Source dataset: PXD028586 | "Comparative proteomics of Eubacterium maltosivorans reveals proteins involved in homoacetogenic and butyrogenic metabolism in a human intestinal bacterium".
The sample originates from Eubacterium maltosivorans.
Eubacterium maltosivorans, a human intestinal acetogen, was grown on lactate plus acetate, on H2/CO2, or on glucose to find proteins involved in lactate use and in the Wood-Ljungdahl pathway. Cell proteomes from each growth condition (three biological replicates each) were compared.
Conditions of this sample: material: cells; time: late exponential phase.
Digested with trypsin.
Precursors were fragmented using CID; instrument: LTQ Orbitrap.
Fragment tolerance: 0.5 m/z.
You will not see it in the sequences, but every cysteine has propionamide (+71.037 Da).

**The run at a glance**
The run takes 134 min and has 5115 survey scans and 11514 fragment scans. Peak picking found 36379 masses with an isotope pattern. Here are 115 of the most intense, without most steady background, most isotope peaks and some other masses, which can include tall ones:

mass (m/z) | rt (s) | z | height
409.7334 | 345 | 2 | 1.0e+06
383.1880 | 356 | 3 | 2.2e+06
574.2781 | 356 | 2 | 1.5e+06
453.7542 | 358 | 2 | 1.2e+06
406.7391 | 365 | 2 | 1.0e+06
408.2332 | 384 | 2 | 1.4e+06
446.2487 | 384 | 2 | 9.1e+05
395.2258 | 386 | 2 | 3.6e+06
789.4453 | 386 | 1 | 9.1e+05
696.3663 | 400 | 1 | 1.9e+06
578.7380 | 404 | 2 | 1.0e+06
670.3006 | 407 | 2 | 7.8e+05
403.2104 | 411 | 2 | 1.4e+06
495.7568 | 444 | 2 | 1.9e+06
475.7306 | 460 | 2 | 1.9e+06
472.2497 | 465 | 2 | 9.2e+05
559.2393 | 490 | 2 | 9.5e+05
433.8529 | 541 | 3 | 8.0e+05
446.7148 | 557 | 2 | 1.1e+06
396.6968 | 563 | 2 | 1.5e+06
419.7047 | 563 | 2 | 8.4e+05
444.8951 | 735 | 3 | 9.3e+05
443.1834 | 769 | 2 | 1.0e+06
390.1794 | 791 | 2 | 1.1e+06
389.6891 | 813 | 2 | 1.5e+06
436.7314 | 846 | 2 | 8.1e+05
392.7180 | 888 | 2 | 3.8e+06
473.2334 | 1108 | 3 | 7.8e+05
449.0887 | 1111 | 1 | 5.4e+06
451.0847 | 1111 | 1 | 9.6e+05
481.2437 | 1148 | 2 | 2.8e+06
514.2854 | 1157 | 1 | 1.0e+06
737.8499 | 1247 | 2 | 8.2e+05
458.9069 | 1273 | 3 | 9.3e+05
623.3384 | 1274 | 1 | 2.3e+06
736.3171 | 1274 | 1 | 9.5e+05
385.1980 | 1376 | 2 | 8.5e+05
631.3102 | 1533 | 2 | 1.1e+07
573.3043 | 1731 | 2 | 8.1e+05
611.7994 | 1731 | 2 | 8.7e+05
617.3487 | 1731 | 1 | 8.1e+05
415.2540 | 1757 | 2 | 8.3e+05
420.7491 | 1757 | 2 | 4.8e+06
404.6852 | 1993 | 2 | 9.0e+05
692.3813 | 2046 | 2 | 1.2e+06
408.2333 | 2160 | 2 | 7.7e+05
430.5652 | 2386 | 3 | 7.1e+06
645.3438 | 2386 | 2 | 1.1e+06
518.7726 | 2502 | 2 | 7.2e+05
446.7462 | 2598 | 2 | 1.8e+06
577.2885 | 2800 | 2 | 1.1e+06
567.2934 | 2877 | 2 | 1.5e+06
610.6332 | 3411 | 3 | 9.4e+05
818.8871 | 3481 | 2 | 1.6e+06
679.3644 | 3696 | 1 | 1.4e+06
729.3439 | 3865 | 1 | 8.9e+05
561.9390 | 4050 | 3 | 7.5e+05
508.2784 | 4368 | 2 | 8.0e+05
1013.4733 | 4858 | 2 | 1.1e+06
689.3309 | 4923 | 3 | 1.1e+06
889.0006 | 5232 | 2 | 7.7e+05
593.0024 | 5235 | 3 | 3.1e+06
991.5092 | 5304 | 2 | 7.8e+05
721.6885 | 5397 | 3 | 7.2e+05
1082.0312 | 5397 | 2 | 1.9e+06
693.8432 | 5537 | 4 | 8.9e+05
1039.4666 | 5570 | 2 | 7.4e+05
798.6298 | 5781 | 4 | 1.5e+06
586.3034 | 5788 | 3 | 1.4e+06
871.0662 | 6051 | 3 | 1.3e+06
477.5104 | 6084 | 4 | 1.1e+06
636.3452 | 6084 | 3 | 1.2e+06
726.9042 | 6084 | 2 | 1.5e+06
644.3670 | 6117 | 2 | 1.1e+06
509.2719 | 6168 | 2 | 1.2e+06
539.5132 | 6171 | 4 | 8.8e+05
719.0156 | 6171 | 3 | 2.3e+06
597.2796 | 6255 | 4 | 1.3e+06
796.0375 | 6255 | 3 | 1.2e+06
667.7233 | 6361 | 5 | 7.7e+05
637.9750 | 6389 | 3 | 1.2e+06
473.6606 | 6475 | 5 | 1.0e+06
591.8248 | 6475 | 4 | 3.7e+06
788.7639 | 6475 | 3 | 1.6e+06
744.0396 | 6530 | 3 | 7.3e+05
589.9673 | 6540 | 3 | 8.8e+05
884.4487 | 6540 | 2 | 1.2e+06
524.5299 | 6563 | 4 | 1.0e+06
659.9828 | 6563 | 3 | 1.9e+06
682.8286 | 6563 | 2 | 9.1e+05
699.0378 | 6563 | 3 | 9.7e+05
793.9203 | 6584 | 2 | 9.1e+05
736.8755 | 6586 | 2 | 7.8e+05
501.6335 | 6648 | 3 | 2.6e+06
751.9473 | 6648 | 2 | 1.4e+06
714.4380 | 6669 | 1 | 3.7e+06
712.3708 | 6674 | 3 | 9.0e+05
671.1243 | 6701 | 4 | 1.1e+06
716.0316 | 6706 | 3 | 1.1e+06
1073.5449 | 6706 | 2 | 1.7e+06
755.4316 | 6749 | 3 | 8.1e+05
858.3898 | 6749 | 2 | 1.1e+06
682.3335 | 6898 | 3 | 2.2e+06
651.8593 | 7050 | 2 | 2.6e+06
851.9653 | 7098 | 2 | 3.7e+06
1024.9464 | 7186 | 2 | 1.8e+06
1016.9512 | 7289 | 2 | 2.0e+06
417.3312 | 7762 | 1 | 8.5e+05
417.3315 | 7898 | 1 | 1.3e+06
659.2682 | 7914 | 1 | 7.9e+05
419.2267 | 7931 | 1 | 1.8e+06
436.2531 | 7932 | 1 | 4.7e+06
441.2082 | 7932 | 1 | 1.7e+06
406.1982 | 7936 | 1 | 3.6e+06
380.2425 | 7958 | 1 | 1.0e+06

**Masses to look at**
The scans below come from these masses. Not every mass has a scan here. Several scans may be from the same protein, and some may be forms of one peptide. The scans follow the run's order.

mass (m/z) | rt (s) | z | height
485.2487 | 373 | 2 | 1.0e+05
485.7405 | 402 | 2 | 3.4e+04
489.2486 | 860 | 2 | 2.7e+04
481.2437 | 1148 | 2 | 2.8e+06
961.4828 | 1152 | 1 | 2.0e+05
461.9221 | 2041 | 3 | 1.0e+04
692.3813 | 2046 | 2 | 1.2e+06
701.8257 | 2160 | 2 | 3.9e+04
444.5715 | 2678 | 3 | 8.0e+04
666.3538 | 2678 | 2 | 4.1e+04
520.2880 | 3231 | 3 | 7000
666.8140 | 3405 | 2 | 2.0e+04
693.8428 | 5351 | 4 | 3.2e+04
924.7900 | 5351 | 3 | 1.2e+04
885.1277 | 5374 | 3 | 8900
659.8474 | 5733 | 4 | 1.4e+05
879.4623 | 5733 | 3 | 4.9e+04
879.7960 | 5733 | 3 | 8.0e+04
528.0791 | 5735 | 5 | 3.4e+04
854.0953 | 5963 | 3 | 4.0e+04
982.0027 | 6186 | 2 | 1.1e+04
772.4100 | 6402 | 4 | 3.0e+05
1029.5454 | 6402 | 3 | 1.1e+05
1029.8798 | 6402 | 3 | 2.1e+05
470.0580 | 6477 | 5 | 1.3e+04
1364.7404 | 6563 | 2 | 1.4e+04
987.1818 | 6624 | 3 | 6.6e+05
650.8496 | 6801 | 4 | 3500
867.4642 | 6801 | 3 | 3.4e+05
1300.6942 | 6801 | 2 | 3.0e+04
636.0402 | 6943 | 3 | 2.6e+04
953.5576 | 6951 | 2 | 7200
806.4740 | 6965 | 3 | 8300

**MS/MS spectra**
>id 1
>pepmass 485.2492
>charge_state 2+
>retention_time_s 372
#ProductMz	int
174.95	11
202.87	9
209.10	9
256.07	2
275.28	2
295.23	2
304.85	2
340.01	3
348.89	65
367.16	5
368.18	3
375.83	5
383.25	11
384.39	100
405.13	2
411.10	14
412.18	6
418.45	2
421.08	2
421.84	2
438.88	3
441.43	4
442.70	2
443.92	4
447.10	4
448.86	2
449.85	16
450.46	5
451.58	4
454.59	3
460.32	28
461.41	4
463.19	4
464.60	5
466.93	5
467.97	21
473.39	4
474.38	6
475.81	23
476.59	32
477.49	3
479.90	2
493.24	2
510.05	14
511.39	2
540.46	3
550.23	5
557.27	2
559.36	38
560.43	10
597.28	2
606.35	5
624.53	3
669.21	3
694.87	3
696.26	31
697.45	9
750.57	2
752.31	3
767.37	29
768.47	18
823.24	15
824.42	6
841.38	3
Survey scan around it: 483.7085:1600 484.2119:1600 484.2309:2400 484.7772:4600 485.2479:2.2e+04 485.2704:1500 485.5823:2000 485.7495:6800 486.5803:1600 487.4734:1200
Possible identities:
#1 AMAHVNAGAK 0.99
Protein: Glyceraldehyde-3-phosphate dehydrogenase (gap, A0A4P9CD46)
Labelled peaks:
ion	m/z
y3	275.28
y5	460.32
y6	559.36
y7	696.26
y7^2	348.89
y8	767.37
y8^2	384.39
y9^2	449.85
b2	202.87
b4	411.10
b5	510.05
b8	752.31
b9	823.24
a2	174.95
a4	383.25
p-H2O^2	476.59
y5 iso1	461.41
y6 iso1	560.43
y7 iso1	697.45
y8 iso1	768.47
b9 iso1	824.42

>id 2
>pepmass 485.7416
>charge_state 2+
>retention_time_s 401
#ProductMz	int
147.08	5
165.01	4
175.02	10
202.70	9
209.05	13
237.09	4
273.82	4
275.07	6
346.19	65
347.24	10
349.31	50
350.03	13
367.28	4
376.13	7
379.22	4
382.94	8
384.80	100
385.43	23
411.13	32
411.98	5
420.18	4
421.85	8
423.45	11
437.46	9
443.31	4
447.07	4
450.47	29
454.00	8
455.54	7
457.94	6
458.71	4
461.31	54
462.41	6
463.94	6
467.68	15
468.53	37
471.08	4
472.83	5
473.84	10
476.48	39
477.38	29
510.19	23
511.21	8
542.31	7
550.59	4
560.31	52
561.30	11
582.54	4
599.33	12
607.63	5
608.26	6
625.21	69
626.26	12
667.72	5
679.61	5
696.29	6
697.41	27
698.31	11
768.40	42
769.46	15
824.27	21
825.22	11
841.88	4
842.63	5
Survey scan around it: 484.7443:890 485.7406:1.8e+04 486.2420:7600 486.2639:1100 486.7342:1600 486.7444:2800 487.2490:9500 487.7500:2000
Compared with scan 1, this peptide measures about 0.98 Da heavier. Shared peaks include that scan's b4, b5, y3, y7^2 and y8^2.
Possible identities:
#1 AMAHVN[Deamidated]AGAK 0.99
Protein: Glyceraldehyde-3-phosphate dehydrogenase (gap, A0A4P9CD46)
Labelled peaks:
ion	m/z
y1	147.08
y3	275.07
y4	346.19
y5	461.31
y6	560.31
y7	697.41
y7^2	349.31
y8	768.40
y8^2	384.80
y9^2	450.47
b4	411.13
b5	510.19
b6	625.21
b7	696.29
b9	824.27
y6-H2O	542.31
b6-NH3	608.26
a2	175.02
p-H2O^2	476.48
b4 iso1	411.98
y5 iso1	462.41
b5 iso1	511.21
y6 iso1	561.30
b6 iso1	626.26
y7 iso1	698.31
y8 iso1	769.46
b9 iso1	825.22

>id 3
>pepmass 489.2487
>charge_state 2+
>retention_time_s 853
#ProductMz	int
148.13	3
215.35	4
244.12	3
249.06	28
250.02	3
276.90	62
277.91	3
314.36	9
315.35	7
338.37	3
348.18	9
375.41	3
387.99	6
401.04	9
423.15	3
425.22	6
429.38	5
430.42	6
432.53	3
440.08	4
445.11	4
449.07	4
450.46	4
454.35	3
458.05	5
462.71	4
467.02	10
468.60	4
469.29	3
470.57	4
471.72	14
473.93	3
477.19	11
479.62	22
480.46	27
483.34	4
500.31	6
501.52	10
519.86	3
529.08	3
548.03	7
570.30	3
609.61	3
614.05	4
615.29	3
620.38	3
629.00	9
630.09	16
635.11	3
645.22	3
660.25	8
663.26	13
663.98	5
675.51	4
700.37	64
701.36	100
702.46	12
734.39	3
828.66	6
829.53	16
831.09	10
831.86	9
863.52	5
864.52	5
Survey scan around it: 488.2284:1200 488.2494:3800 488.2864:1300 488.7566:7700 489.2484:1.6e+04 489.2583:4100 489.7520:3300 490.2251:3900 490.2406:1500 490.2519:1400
Possible identities:
#1 IYAEADPAK 0.99
Protein: Glyceraldehyde-3-phosphate dehydrogenase (gap, A0A4P9CD46)
Labelled peaks:
ion	m/z
y6	630.09
y7	701.36
b2	276.90
b3	348.18
b4	477.19
b6	663.26
b6-H2O	645.22
a2	249.06
p-H2O^2	480.46
y7 iso1	702.46

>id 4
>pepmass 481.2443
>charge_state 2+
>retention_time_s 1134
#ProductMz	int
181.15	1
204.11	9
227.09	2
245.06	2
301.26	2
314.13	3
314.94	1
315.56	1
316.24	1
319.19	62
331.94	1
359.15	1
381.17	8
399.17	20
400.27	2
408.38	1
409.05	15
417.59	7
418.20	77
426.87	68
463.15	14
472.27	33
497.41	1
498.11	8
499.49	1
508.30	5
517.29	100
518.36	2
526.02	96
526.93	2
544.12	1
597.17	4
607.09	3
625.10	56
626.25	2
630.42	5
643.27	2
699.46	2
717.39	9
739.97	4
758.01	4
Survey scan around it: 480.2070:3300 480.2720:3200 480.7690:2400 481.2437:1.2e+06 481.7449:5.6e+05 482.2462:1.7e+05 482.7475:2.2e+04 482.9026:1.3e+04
Possible identities:
#1 EDSIVVDGK 0.99
Protein: Glyceraldehyde-3-phosphate dehydrogenase (gap, A0A4P9CD46)
Labelled peaks:
ion	m/z
y2	204.11
y3	319.19
y4	418.20
y5	517.29
y6	630.42
y7	717.39
b2	245.06
b6	643.27
b2-H2O	227.09
b3-H2O	314.13
p-H2O^2	472.27
y5 iso1	518.36

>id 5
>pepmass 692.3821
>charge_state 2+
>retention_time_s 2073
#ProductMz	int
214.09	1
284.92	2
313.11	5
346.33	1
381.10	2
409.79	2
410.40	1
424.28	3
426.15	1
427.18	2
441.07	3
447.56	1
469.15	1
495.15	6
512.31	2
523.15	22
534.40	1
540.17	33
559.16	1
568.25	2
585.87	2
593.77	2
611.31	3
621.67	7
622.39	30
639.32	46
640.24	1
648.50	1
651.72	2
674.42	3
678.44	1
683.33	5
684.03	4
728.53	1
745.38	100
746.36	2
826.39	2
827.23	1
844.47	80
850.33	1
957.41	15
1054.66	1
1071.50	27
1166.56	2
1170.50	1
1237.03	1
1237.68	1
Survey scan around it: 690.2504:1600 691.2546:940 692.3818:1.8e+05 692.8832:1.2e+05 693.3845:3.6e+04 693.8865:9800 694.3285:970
Possible identities:
#1 AAAVNIVPNSTGAAK 0.99
Protein: Glyceraldehyde-3-phosphate dehydrogenase (gap, A0A4P9CD46)
Labelled peaks:
ion	m/z
y8	745.38
y9	844.47
y10	957.41
y11	1071.50
y12^2	585.87
b4	313.11
b5	427.18
b6	540.17
b7	639.32
b13	1166.56
b6-NH3	523.15
b7-NH3	622.39
a6	512.31
a7	611.31
p-H2O^2	683.33
p-NH3^2	684.03
b7 iso1	640.24
y8 iso1	746.36

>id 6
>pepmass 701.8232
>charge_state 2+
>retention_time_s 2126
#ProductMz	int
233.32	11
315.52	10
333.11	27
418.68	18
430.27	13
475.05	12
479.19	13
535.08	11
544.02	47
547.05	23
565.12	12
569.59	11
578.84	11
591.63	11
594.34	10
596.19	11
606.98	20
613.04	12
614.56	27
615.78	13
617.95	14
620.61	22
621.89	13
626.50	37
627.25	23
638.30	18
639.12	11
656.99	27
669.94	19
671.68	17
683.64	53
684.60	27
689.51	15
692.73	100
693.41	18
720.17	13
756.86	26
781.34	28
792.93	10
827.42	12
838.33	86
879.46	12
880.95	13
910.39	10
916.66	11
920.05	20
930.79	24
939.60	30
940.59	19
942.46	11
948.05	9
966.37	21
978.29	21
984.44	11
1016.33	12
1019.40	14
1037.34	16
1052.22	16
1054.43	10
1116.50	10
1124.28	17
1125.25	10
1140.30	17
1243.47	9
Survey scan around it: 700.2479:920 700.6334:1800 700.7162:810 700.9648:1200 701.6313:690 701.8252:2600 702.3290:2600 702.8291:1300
Possible identities:
#1 YDSAQGTYALADK 0.99
Protein: Glyceraldehyde-3-phosphate dehydrogenase (gap, A0A4P9CD46)
Labelled peaks:
ion	m/z
y3	333.11
y7	781.34
y8	838.33
y9	966.37
y10	1037.34
b5	565.12
y10-H2O	1019.40
b5-H2O	547.05
y11 or b11-NH3	1124.28
p-H2O^2	692.73

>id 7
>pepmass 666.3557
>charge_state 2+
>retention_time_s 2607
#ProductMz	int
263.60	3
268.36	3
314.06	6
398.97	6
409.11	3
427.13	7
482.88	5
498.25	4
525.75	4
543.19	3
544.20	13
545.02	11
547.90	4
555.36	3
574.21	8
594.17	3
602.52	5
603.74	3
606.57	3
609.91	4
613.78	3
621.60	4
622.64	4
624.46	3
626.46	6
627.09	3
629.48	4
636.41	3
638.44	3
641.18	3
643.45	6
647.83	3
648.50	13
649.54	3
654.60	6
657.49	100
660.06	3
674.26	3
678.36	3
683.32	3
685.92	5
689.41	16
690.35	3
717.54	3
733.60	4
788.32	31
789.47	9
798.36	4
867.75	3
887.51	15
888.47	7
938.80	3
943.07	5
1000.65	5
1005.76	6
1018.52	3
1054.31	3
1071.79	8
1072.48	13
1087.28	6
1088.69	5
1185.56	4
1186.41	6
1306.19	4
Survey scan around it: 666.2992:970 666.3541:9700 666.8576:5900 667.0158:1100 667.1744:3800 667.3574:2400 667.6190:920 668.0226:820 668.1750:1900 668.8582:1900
Against scan 4, this peptide measures about 370.22 Da heavier. The peaks in common include scan 4's b6. Moved by the same mass: that scan's y2 to 574.21 (y5 here), y3 to 689.41 (y6 here), y4 to 788.32 (y7 here), y5 to 887.51 (y8 here), y6 to 1000.65 (y9 here).
Possible identities:
#1 EDSIVVDGKEIK 0.99
Protein: Glyceraldehyde-3-phosphate dehydrogenase (gap, A0A4P9CD46)
Labelled peaks:
ion	m/z
y5	574.21
y6	689.41
y7	788.32
y8	887.51
y9	1000.65
b5	544.20
b6	643.45
b10	1072.48
b3-H2O	314.06
b4-H2O	427.13
p-H2O^2	657.49
y6 iso1	690.35
y7 iso1	789.47
y8 iso1	888.47

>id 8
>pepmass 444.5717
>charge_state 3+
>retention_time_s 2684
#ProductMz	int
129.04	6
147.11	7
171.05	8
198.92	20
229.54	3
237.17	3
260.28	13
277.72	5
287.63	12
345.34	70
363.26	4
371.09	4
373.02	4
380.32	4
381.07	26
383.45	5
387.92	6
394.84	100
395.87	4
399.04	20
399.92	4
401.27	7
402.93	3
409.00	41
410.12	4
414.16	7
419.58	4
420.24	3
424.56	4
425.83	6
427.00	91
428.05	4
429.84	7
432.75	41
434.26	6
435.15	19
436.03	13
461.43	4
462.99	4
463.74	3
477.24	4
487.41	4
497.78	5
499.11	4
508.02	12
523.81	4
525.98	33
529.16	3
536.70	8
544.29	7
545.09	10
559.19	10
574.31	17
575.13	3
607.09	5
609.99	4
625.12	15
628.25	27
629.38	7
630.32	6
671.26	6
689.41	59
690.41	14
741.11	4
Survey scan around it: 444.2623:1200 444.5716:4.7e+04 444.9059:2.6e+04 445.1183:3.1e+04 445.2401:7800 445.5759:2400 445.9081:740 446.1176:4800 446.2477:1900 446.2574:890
Possible identities:
#1 EDSIVVDGKEIK 0.90
Protein: Glyceraldehyde-3-phosphate dehydrogenase (gap, A0A4P9CD46)
Labelled peaks:
ion	m/z
y1	147.11
y2	260.28
y5	574.31
y5^2	287.63
y6	689.41
y6^2	345.34
y7^2	394.84
b10^2	536.70
y5 iso1	575.13
y6 iso1	690.41

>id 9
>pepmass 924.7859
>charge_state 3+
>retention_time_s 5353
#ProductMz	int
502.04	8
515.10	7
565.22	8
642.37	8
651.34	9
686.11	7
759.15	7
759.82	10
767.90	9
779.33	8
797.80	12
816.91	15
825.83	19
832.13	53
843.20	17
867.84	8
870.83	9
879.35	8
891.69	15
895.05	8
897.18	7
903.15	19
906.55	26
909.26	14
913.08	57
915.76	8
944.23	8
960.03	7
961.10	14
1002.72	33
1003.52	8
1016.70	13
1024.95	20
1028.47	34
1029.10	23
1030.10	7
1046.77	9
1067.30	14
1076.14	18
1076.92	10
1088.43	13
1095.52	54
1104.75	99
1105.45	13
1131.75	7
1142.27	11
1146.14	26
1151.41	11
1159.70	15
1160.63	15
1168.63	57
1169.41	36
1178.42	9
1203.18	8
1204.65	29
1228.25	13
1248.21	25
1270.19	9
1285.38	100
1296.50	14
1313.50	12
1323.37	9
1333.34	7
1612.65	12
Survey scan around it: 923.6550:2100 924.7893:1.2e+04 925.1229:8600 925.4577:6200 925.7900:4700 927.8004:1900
Possible identities:
#1 YDSAQGTYALADKVEAKEDSIVVDGK 0.99
Protein: Glyceraldehyde-3-phosphate dehydrogenase (gap, A0A4P9CD46)
Labelled peaks:
ion	m/z
y14^2	759.15
y15^2	816.91
y18^2	944.23
y20^2	1076.14
y21^2	1104.75
y22^2	1168.63
b5	565.22
b15	1612.65
b17^2	906.55
b19^2	1028.47
b22^2	1178.42
b24^2	1285.38
b25^2	1313.50
y19-H2O^2	1016.70
y20-H2O^2	1067.30
y22-H2O^2	1159.70
y24^3 or y8	832.13

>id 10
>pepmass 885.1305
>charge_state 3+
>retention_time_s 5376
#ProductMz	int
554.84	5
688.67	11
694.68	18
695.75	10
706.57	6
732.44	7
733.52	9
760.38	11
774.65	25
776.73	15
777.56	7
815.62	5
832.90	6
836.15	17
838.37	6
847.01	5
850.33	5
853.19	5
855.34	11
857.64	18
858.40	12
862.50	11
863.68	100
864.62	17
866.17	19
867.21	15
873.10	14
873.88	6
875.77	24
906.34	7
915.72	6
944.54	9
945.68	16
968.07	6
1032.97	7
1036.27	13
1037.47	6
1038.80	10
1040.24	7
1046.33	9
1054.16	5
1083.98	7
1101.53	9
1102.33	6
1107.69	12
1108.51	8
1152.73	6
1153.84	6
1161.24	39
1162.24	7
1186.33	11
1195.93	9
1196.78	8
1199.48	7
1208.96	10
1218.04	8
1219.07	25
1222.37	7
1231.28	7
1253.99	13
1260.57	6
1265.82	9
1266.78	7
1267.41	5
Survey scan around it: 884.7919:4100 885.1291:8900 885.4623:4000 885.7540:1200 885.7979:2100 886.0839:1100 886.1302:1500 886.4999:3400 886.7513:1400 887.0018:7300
Possible identities:
#1 M[Oxidation]LAHLLKYDSAQGTYALADKVEAK selected as M+1 0.95
Protein: Glyceraldehyde-3-phosphate dehydrogenase (gap, A0A4P9CD46)
Labelled peaks:
ion	m/z
y7	760.38
y9	944.54
y10	1107.69
y12	1265.82
y15^2	776.73
y17^2	915.72
y19^2	1036.27
y21^2	1161.24
y21^3	774.65
b9	1101.53
b12^2	694.68
b19^2	1040.24
b21^2	1153.84
b23^2	1253.99
y23^3 or b23^3	836.15
y10 iso1	1108.51
y12 iso1	1266.78

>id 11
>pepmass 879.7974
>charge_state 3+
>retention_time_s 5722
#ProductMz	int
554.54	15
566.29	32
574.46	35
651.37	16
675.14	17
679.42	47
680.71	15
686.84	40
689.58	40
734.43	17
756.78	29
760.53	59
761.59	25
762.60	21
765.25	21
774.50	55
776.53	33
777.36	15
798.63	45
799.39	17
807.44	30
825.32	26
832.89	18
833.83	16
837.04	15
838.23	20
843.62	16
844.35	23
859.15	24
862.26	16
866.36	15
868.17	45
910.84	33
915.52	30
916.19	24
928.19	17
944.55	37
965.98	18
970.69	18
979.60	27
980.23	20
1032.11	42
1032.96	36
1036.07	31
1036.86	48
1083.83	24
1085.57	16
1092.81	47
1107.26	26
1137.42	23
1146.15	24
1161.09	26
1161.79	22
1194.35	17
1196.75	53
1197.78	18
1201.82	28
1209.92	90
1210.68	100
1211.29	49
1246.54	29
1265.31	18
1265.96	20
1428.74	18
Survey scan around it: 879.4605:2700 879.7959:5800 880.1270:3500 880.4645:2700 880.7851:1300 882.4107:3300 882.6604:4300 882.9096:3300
Possible identities:
#1 MLAHLLKYDSAQGTYALADKVEAK selected as M+1 0.99
Protein: Glyceraldehyde-3-phosphate dehydrogenase (gap, A0A4P9CD46)
Labelled peaks:
ion	m/z
y5	574.46
y6	689.58
y7	760.53
y9	944.55
y10^2	554.54
y15^2	776.53
y17^2	915.52
y18^2	979.60
y19^2	1036.07
y20^2	1092.81
y21^2	1161.09
y21^3	774.50
y22^2	1196.75
b5	566.29
b6	679.42
b7	807.44
b9	1085.57
b12^2	686.84
b13	1428.74
b19^2	1032.11
b22^2	1209.92
b8 or y18-H2O^2	970.69
y7 iso1	761.59

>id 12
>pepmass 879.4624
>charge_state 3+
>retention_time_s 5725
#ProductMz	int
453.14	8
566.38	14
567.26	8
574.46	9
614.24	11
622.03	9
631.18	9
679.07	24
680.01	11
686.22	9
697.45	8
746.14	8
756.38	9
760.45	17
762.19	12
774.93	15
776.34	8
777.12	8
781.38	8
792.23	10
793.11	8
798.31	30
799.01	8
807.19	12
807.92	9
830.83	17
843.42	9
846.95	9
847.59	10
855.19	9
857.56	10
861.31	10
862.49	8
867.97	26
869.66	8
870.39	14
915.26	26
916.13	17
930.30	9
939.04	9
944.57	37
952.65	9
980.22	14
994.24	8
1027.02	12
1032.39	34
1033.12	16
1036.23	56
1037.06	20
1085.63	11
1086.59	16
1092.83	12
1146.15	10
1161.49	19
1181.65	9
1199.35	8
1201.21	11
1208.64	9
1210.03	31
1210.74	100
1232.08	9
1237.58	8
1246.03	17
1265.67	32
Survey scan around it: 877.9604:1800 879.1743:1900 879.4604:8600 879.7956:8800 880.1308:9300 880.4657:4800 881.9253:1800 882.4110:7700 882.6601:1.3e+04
Possible identities:
#1 MLAHLLKYDSAQGTYALADKVEAK 0.99
Protein: Glyceraldehyde-3-phosphate dehydrogenase (gap, A0A4P9CD46)
Labelled peaks:
ion	m/z
y5	574.46
y7	760.45
y9	944.57
y11	1208.64
y12	1265.67
y13^2	697.45
y15^2	776.34
y19^2	1036.23
y20^2	1092.83
y22^3	798.31
b4	453.14
b5	566.38
b9	1085.63
b15^2	846.95
b17^2	939.04
b19^2	1032.39
b22^2	1210.03

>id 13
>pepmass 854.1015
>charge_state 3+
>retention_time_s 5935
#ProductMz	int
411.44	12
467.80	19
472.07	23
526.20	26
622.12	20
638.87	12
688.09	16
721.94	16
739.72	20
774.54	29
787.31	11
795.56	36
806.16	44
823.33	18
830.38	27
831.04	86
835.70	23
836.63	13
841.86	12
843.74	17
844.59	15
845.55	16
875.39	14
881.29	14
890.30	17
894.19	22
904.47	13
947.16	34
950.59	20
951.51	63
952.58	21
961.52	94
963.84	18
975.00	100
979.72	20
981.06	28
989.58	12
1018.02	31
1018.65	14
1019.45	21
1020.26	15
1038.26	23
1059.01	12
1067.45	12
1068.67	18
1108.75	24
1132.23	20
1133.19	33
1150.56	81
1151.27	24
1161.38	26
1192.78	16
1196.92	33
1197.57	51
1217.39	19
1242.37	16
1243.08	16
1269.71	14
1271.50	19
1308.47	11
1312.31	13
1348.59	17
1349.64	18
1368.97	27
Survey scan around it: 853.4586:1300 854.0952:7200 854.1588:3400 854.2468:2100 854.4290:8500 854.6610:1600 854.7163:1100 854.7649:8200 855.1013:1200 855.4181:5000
Possible identities:
#1 APAGNDLPTIVYGVNEETLTKDDK 0.90
Protein: Glyceraldehyde-3-phosphate dehydrogenase (gap, A0A4P9CD46)
Labelled peaks:
ion	m/z
y12	1348.59
y14^2	806.16
y17^2	961.52
y18^2	1018.02
y21^2	1161.38
y22^2	1196.92
b6	526.20
b10	950.59
b13	1269.71
b22^2	1150.56
y12 iso1	1349.64

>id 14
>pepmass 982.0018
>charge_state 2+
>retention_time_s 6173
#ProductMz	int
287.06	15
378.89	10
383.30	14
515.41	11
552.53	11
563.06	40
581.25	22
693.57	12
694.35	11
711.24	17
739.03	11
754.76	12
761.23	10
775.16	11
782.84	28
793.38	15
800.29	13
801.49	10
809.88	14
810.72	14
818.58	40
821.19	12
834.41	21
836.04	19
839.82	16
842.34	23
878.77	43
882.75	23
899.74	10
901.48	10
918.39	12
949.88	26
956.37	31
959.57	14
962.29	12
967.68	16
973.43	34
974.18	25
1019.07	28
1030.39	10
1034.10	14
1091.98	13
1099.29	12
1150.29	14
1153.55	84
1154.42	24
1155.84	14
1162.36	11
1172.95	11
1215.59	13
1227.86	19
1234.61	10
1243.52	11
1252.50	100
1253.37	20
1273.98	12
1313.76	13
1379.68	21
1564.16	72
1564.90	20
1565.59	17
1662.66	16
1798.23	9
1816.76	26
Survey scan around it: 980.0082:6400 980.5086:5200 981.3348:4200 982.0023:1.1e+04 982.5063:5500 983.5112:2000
Possible identities:
#1 GNDLPTIVYGVNEETLTK 0.99
Protein: Glyceraldehyde-3-phosphate dehydrogenase (gap, A0A4P9CD46)
Labelled peaks:
ion	m/z
y7	834.41
y10	1153.55
y11	1252.50
y14	1564.16
b3	287.06
b7	711.24
b10	1030.39
b12	1243.52
b17	1816.76
y11-H2O	1234.61
b4-NH3	383.30
b6-NH3	581.25
b8-NH3	793.38
b9-NH3	956.37
a12	1215.59
y10 iso1	1154.42
y11 iso1	1253.37

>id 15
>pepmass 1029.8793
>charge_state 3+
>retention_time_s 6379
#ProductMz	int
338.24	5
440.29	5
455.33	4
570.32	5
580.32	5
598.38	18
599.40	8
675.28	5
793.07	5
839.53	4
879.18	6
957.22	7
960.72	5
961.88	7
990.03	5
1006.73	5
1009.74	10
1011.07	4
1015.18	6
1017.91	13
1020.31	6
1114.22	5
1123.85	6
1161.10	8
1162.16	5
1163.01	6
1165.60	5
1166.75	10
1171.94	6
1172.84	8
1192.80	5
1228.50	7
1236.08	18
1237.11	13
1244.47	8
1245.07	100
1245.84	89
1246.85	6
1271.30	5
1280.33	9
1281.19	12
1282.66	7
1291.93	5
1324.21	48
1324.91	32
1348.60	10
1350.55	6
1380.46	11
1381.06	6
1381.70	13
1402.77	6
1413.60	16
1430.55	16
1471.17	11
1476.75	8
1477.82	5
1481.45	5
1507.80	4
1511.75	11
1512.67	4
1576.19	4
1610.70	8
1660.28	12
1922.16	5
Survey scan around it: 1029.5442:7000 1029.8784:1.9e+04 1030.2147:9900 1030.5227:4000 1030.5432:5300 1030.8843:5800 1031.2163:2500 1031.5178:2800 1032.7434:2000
Possible identities:
#1 KVVISAPAGNDLPTIVYGVNEETLTKDDK selected as M+1 0.80
#2 KVVISAPAGN[Deamidated]DLPTIVYGVNEETLTKDDK 0.05
Protein: Glyceraldehyde-3-phosphate dehydrogenase (gap, A0A4P9CD46)
Labelled peaks for the first candidate:
ion	m/z
y12	1348.60
y13	1511.75
y14	1610.70
y18^2	1017.91
y21^2	1161.10
y23^2	1245.07
y24^2	1280.33
y25^2	1324.21
y26^2	1380.46
y27^2	1430.55
b4	440.29
b6	598.38
b12	1165.60
b15	1476.75
b25^2	1291.93
b27^2	1413.60
y18-NH3^2	1009.74
y23-H2O^2	1236.08
b6-H2O	580.32
b25-H2O^2	1282.66
a6	570.32
b6 iso1	599.40
b15 iso1	1477.82
y13 iso1	1512.67

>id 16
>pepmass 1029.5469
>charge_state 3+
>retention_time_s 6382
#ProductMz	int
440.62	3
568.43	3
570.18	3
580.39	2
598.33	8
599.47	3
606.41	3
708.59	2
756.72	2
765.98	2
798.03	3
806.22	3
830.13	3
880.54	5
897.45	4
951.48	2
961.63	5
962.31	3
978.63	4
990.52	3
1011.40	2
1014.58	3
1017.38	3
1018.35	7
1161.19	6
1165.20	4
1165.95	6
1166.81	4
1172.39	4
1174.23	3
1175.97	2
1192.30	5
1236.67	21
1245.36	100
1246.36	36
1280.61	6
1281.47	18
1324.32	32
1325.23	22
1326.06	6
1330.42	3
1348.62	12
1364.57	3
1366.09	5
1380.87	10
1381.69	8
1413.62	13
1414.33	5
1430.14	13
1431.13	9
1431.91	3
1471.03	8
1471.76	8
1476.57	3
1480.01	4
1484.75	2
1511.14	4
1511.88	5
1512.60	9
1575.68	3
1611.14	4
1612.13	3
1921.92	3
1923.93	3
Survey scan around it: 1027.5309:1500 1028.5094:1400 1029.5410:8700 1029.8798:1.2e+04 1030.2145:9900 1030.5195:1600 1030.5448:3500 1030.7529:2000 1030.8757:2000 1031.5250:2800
Compared with scan 13, this peptide measures about 526.34 Da heavier. Shared peaks include that scan's y12, y17^2 and y21^2. Moved by the same mass, divided by the ion's charge: that scan's b22^2 to 1413.62 (b27^2 here).
Possible identities:
#1 KVVISAPAGNDLPTIVYGVNEETLTKDDK 0.99
Protein: Glyceraldehyde-3-phosphate dehydrogenase (gap, A0A4P9CD46)
Labelled peaks:
ion	m/z
y5	606.41
y12	1348.62
y17	1921.92
y17^2	961.63
y21^2	1161.19
y23^2	1245.36
y24^2	1280.61
y25^2	1324.32
y26^2	1380.87
y27^2	1430.14
y28^2	1480.01
b6	598.33
b16	1575.68
b27^2	1413.62
b6-H2O	580.39
b6 iso1	599.47

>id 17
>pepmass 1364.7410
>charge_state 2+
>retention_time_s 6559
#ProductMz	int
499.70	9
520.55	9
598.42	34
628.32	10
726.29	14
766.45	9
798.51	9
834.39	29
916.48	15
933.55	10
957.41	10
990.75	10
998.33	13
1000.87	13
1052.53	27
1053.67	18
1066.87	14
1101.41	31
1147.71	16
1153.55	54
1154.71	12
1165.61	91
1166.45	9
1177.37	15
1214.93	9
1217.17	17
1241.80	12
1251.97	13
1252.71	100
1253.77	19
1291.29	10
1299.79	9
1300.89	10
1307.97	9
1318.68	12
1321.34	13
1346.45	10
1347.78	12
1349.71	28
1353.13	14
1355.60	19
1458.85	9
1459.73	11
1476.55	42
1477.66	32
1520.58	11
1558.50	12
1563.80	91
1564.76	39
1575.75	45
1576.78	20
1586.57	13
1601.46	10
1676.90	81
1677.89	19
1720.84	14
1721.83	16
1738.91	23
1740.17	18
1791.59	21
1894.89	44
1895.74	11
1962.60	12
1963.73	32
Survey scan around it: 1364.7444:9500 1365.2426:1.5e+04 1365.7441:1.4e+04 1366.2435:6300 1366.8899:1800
Against scan 16, this peptide measures about 358.15 Da lighter. The peaks in common include scan 16's b6 and b16. Moved by the same mass, divided by the ion's charge: that scan's y17 to 1563.80 (y14 here), y24^2 to 1101.41 (y21^2 here), y28^2 to 1300.89 (y25^2 here).
Possible identities:
#1 KVVISAPAGNDLPTIVYGVNEETLTK 0.99
Protein: Glyceraldehyde-3-phosphate dehydrogenase (gap, A0A4P9CD46)
Labelled peaks:
ion	m/z
y7	834.39
y8	933.55
y10	1153.55
y11	1252.71
y14	1563.80
y15	1676.90
y21^2	1101.41
y25^2	1300.89
b6	598.42
b8	766.45
b11	1052.53
b12	1165.61
b16	1575.75
b17	1738.91
b19	1894.89
y8-NH3	916.48
b12-H2O	1147.71
b15-H2O	1458.85
b15-NH3	1459.73
b17-H2O	1720.84
b17-NH3	1721.83
p-H2O^2	1355.60
b11 iso1	1053.67
y10 iso1	1154.71
b12 iso1	1166.45
y11 iso1	1253.77
y14 iso1	1564.76
b16 iso1	1576.78
y15 iso1	1677.89
b19 iso1	1895.74

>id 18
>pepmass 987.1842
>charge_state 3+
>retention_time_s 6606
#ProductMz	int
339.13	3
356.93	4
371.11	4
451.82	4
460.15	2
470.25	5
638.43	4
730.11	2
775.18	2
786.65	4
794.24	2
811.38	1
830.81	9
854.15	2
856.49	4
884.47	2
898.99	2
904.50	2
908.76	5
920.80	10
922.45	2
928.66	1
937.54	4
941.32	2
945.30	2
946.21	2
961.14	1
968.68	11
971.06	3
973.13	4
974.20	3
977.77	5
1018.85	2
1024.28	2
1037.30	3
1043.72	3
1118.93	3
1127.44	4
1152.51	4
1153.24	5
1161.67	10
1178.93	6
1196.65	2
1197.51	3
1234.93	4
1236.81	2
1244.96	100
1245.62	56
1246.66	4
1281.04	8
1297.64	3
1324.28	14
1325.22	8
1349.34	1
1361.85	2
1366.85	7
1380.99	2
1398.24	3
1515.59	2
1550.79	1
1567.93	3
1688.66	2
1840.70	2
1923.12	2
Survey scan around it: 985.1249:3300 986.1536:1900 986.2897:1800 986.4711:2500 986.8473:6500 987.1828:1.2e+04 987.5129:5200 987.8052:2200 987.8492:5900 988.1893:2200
Possible identities:
#1 VVISAPAGNDLPTIVYGVNEETLTKDDK selected as M+1 0.35
#2 VVISAPAGNDLPTIVYGVN[Deamidated]EETLTKDDK 0.25
#3 VVISAPAGN[Deamidated]DLPTIVYGVNEETLTKDDK 0.15
Protein: Glyceraldehyde-3-phosphate dehydrogenase (gap, A0A4P9CD46), if the peptide is right
Labelled peaks for the first candidate:
ion	m/z
y23^2	1244.96
y23^3	830.81
y25^2	1324.28
y26^2	1380.99
y26^3	920.80
b5	470.25
b7	638.43
b19^2	941.32

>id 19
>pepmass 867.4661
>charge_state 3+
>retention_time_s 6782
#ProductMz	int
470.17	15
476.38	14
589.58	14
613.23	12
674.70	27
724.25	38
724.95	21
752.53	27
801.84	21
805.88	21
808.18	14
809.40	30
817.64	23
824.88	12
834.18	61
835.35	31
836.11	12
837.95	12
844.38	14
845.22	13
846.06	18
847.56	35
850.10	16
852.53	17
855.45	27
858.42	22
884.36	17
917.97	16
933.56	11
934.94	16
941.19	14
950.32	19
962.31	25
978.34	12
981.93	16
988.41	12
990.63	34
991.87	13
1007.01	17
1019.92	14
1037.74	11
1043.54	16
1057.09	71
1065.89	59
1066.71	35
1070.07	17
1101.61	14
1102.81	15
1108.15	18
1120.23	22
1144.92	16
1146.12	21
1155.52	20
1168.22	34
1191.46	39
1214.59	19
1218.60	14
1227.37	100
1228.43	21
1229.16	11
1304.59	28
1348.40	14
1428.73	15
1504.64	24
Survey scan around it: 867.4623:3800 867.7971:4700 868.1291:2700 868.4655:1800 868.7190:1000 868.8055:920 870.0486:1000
Relative to scan 17, this peptide measures about 128.09 Da lighter. Shared peaks include scan 17's y8 and y21^2. Moved by the same mass: that scan's b6 to 470.17 (b5 here).
Possible identities:
#1 VVISAPAGNDLPTIVYGVNEETLTK 0.90
Protein: Glyceraldehyde-3-phosphate dehydrogenase (gap, A0A4P9CD46)
Labelled peaks:
ion	m/z
y8	933.56
y9	990.63
y18^2	981.93
y20^2	1065.89
y21^2	1101.61
y22^2	1144.92
b5	470.17
b9	809.40
b15^2	724.25
b16^2	805.88
b19^2	941.19
b21^2	1070.07
b24^2	1227.37
y20-H2O^2	1057.09
b23-H2O^2	1168.22
y7 or b17^2	834.18
b24-H2O^2 or b13-NH3	1218.60

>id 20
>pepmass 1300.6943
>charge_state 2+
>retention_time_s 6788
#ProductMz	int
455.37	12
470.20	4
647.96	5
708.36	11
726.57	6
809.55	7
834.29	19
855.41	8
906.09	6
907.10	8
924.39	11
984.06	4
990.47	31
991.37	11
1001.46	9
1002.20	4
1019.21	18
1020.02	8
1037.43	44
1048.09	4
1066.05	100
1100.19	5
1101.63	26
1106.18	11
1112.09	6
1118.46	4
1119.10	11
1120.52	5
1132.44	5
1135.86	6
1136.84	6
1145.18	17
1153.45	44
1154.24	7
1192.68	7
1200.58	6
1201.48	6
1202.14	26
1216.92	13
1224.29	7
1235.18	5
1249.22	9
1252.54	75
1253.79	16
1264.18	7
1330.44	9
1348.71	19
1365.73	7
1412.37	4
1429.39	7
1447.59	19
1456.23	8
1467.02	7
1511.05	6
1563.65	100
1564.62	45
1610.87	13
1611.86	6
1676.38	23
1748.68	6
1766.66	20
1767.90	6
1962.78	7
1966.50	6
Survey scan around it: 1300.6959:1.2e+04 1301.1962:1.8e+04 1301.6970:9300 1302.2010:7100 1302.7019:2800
Same neutral mass as scan 19, at another charge and at about the same time. Shared peaks include scan 19's b5, b9, y9, y20^2, y21^2 and y22^2.
Possible identities:
#1 VVISAPAGNDLPTIVYGVNEETLTK 0.99
Protein: Glyceraldehyde-3-phosphate dehydrogenase (gap, A0A4P9CD46)
Labelled peaks:
ion	m/z
y7	834.29
y9	990.47
y10	1153.45
y11	1252.54
y12	1365.73
y14	1563.65
y18	1962.78
y20^2	1066.05
y21^2	1101.63
y22^2	1145.18
b5	470.20
b9	809.55
b10	924.39
b11	1037.43
b14	1348.71
b15	1447.59
b16	1610.87
b18	1766.66
y23-H2O^2	1192.68
b11-H2O	1019.21
b14-H2O	1330.44
b18-H2O	1748.68
y9 iso1	991.37
b11-H2O iso1	1020.02
y14 iso1	1564.62
b16 iso1	1611.86

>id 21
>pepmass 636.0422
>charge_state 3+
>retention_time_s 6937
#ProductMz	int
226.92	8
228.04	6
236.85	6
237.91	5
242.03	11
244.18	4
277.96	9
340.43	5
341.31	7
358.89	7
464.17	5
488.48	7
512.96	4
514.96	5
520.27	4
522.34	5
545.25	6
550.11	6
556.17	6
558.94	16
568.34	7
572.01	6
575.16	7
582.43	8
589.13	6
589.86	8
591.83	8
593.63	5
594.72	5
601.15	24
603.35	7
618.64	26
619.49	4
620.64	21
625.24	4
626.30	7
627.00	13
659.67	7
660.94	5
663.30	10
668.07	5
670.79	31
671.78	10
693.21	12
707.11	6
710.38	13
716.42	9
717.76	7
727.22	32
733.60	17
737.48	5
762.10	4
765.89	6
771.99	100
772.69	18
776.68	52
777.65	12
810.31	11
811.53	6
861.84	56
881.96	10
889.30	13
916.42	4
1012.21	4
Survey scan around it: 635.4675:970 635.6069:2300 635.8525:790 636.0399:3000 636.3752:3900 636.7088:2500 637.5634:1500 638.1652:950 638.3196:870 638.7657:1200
Possible identities:
#1 AIGLVIPELKGVLDGGAQR 0.90
Protein: Glyceraldehyde-3-phosphate dehydrogenase (gap, A0A4P9CD46)
Labelled peaks:
ion	m/z
y6	603.35
y7	716.42
y13^2	670.79
y14^2	727.22
y15^2	776.68
y17^2	861.84
b3	242.03
b14^2	710.38

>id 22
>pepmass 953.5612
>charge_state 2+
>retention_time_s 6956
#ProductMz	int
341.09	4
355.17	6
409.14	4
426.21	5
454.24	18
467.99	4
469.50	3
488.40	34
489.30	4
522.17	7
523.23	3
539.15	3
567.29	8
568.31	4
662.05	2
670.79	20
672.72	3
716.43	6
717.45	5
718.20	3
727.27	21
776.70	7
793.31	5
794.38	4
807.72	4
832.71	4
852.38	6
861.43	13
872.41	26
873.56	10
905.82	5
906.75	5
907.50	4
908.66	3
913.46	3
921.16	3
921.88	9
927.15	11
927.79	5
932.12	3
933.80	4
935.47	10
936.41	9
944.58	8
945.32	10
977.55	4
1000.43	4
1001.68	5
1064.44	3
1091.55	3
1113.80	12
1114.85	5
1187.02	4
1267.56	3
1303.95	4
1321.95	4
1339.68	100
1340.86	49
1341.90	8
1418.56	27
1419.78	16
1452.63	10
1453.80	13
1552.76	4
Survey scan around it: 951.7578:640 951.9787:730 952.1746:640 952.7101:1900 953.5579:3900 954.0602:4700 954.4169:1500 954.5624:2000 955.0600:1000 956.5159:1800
Same neutral mass as scan 21, at another charge and at about the same time. Recurring here: that scan's y7, y13^2, y14^2 and y17^2.
Possible identities:
#1 AIGLVIPELKGVLDGGAQR 0.99
Protein: Glyceraldehyde-3-phosphate dehydrogenase (gap, A0A4P9CD46)
Labelled peaks:
ion	m/z
y5	488.40
y7	716.43
y9	872.41
y10	1000.43
y11	1113.80
y13	1339.68
y13^2	670.79
y14	1452.63
y14^2	727.27
y17^2	861.43
b4	355.17
b5	454.24
b6	567.29
b8	793.31
b11	1091.55
b13	1303.95
b14	1418.56
a5	426.21
p-H2O^2	944.58
p-NH3^2	945.32
y5 iso1	489.30
b6 iso1	568.31
y9 iso1	873.56
y11 iso1	1114.85
y13 iso1	1340.86

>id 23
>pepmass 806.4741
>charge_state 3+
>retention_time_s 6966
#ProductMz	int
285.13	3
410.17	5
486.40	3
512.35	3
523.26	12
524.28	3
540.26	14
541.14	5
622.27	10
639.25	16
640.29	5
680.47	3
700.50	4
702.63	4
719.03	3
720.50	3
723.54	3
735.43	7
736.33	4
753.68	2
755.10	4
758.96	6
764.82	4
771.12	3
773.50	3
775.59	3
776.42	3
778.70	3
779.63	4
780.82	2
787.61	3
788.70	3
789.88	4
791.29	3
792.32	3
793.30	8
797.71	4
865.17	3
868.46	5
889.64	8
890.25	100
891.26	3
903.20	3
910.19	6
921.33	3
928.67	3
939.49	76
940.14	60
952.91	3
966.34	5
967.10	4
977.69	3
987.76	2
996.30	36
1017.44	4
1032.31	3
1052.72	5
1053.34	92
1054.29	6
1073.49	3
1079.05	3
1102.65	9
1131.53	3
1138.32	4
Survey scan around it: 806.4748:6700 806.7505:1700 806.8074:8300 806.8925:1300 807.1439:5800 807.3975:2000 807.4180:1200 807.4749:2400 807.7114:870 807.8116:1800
Against scan 5, the neutral mass is about 1033.65 Da heavier. The peaks in common include scan 5's b6 and b7. Shifted by that mass, divided by the ion's charge: scan 5's y12^2 to 1102.65 (y22^2 here).
Possible identities:
#1 AAAVNIVPNSTGAAKAIGLVIPELK 0.99
Protein: Glyceraldehyde-3-phosphate dehydrogenase (gap, A0A4P9CD46)
Labelled peaks:
ion	m/z
y8	868.46
y18^2	890.25
y19^2	939.49
y20^2	996.30
y21^2	1053.34
y22^2	1102.65
b6	540.26
b7	639.25
b5-NH3	410.17
b7-NH3	622.27
b6-NH3 or y16^3	523.26
b6 iso1	541.14
b7 iso1	640.29

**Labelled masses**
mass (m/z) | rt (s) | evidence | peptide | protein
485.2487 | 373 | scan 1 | AMAHVNAGAK | gap
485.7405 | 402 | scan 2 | AMAHVN[Deamidated]AGAK | gap
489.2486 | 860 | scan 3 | IYAEADPAK | gap
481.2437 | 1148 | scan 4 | EDSIVVDGK | gap
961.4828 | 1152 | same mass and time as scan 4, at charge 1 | EDSIVVDGK | gap
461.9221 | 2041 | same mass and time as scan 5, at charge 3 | AAAVNIVPNSTGAAK | gap
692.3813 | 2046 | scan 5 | AAAVNIVPNSTGAAK | gap
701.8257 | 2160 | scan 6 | YDSAQGTYALADK | gap
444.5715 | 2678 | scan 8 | EDSIVVDGKEIK | gap
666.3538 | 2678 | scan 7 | EDSIVVDGKEIK | gap
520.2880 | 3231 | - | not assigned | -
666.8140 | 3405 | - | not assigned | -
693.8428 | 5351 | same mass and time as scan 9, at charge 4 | YDSAQGTYALADKVEAKEDSIVVDGK | gap
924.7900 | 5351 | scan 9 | YDSAQGTYALADKVEAKEDSIVVDGK | gap
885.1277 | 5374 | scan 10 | M[Oxidation]LAHLLKYDSAQGTYALADKVEAK selected as M+1 | gap
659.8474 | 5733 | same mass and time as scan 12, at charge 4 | MLAHLLKYDSAQGTYALADKVEAK | gap
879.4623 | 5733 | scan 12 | MLAHLLKYDSAQGTYALADKVEAK | gap
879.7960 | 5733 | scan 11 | MLAHLLKYDSAQGTYALADKVEAK selected as M+1 | gap
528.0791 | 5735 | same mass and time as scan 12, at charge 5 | MLAHLLKYDSAQGTYALADKVEAK | gap
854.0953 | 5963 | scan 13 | APAGNDLPTIVYGVNEETLTKDDK | gap
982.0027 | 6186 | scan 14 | GNDLPTIVYGVNEETLTK | gap
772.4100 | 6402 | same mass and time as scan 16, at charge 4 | KVVISAPAGNDLPTIVYGVNEETLTKDDK | gap
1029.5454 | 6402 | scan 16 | KVVISAPAGNDLPTIVYGVNEETLTKDDK | gap
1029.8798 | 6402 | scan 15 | KVVISAPAGNDLPTIVYGVNEETLTKDDK selected as M+1 (modification uncertain) | gap
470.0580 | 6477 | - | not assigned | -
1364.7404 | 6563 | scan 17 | KVVISAPAGNDLPTIVYGVNEETLTK | gap
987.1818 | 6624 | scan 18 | VVISAPAGNDLPTIVYGVNEETLTKDDK selected as M+1 (only a guess) | gap, if the peptide is right
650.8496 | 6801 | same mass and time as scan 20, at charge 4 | VVISAPAGNDLPTIVYGVNEETLTK | gap
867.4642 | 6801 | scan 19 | VVISAPAGNDLPTIVYGVNEETLTK | gap
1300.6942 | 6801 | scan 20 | VVISAPAGNDLPTIVYGVNEETLTK | gap
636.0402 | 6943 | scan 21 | AIGLVIPELKGVLDGGAQR | gap
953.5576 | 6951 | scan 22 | AIGLVIPELKGVLDGGAQR | gap
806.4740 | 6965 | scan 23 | AAAVNIVPNSTGAAKAIGLVIPELK | gap

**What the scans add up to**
- Scans 1, 2, 3, 4, 5, 6, 7, 8, 9, 10, 11, 12, 13, 14, 15, 16, 17, 19, 20, 21, 22 and 23: 15 peptides of Glyceraldehyde-3-phosphate dehydrogenase (gap, A0A4P9CD46). These scans cover residues 40-84, 108-146 and 203-236 of its 337 residues. Scan 18 may belong here too.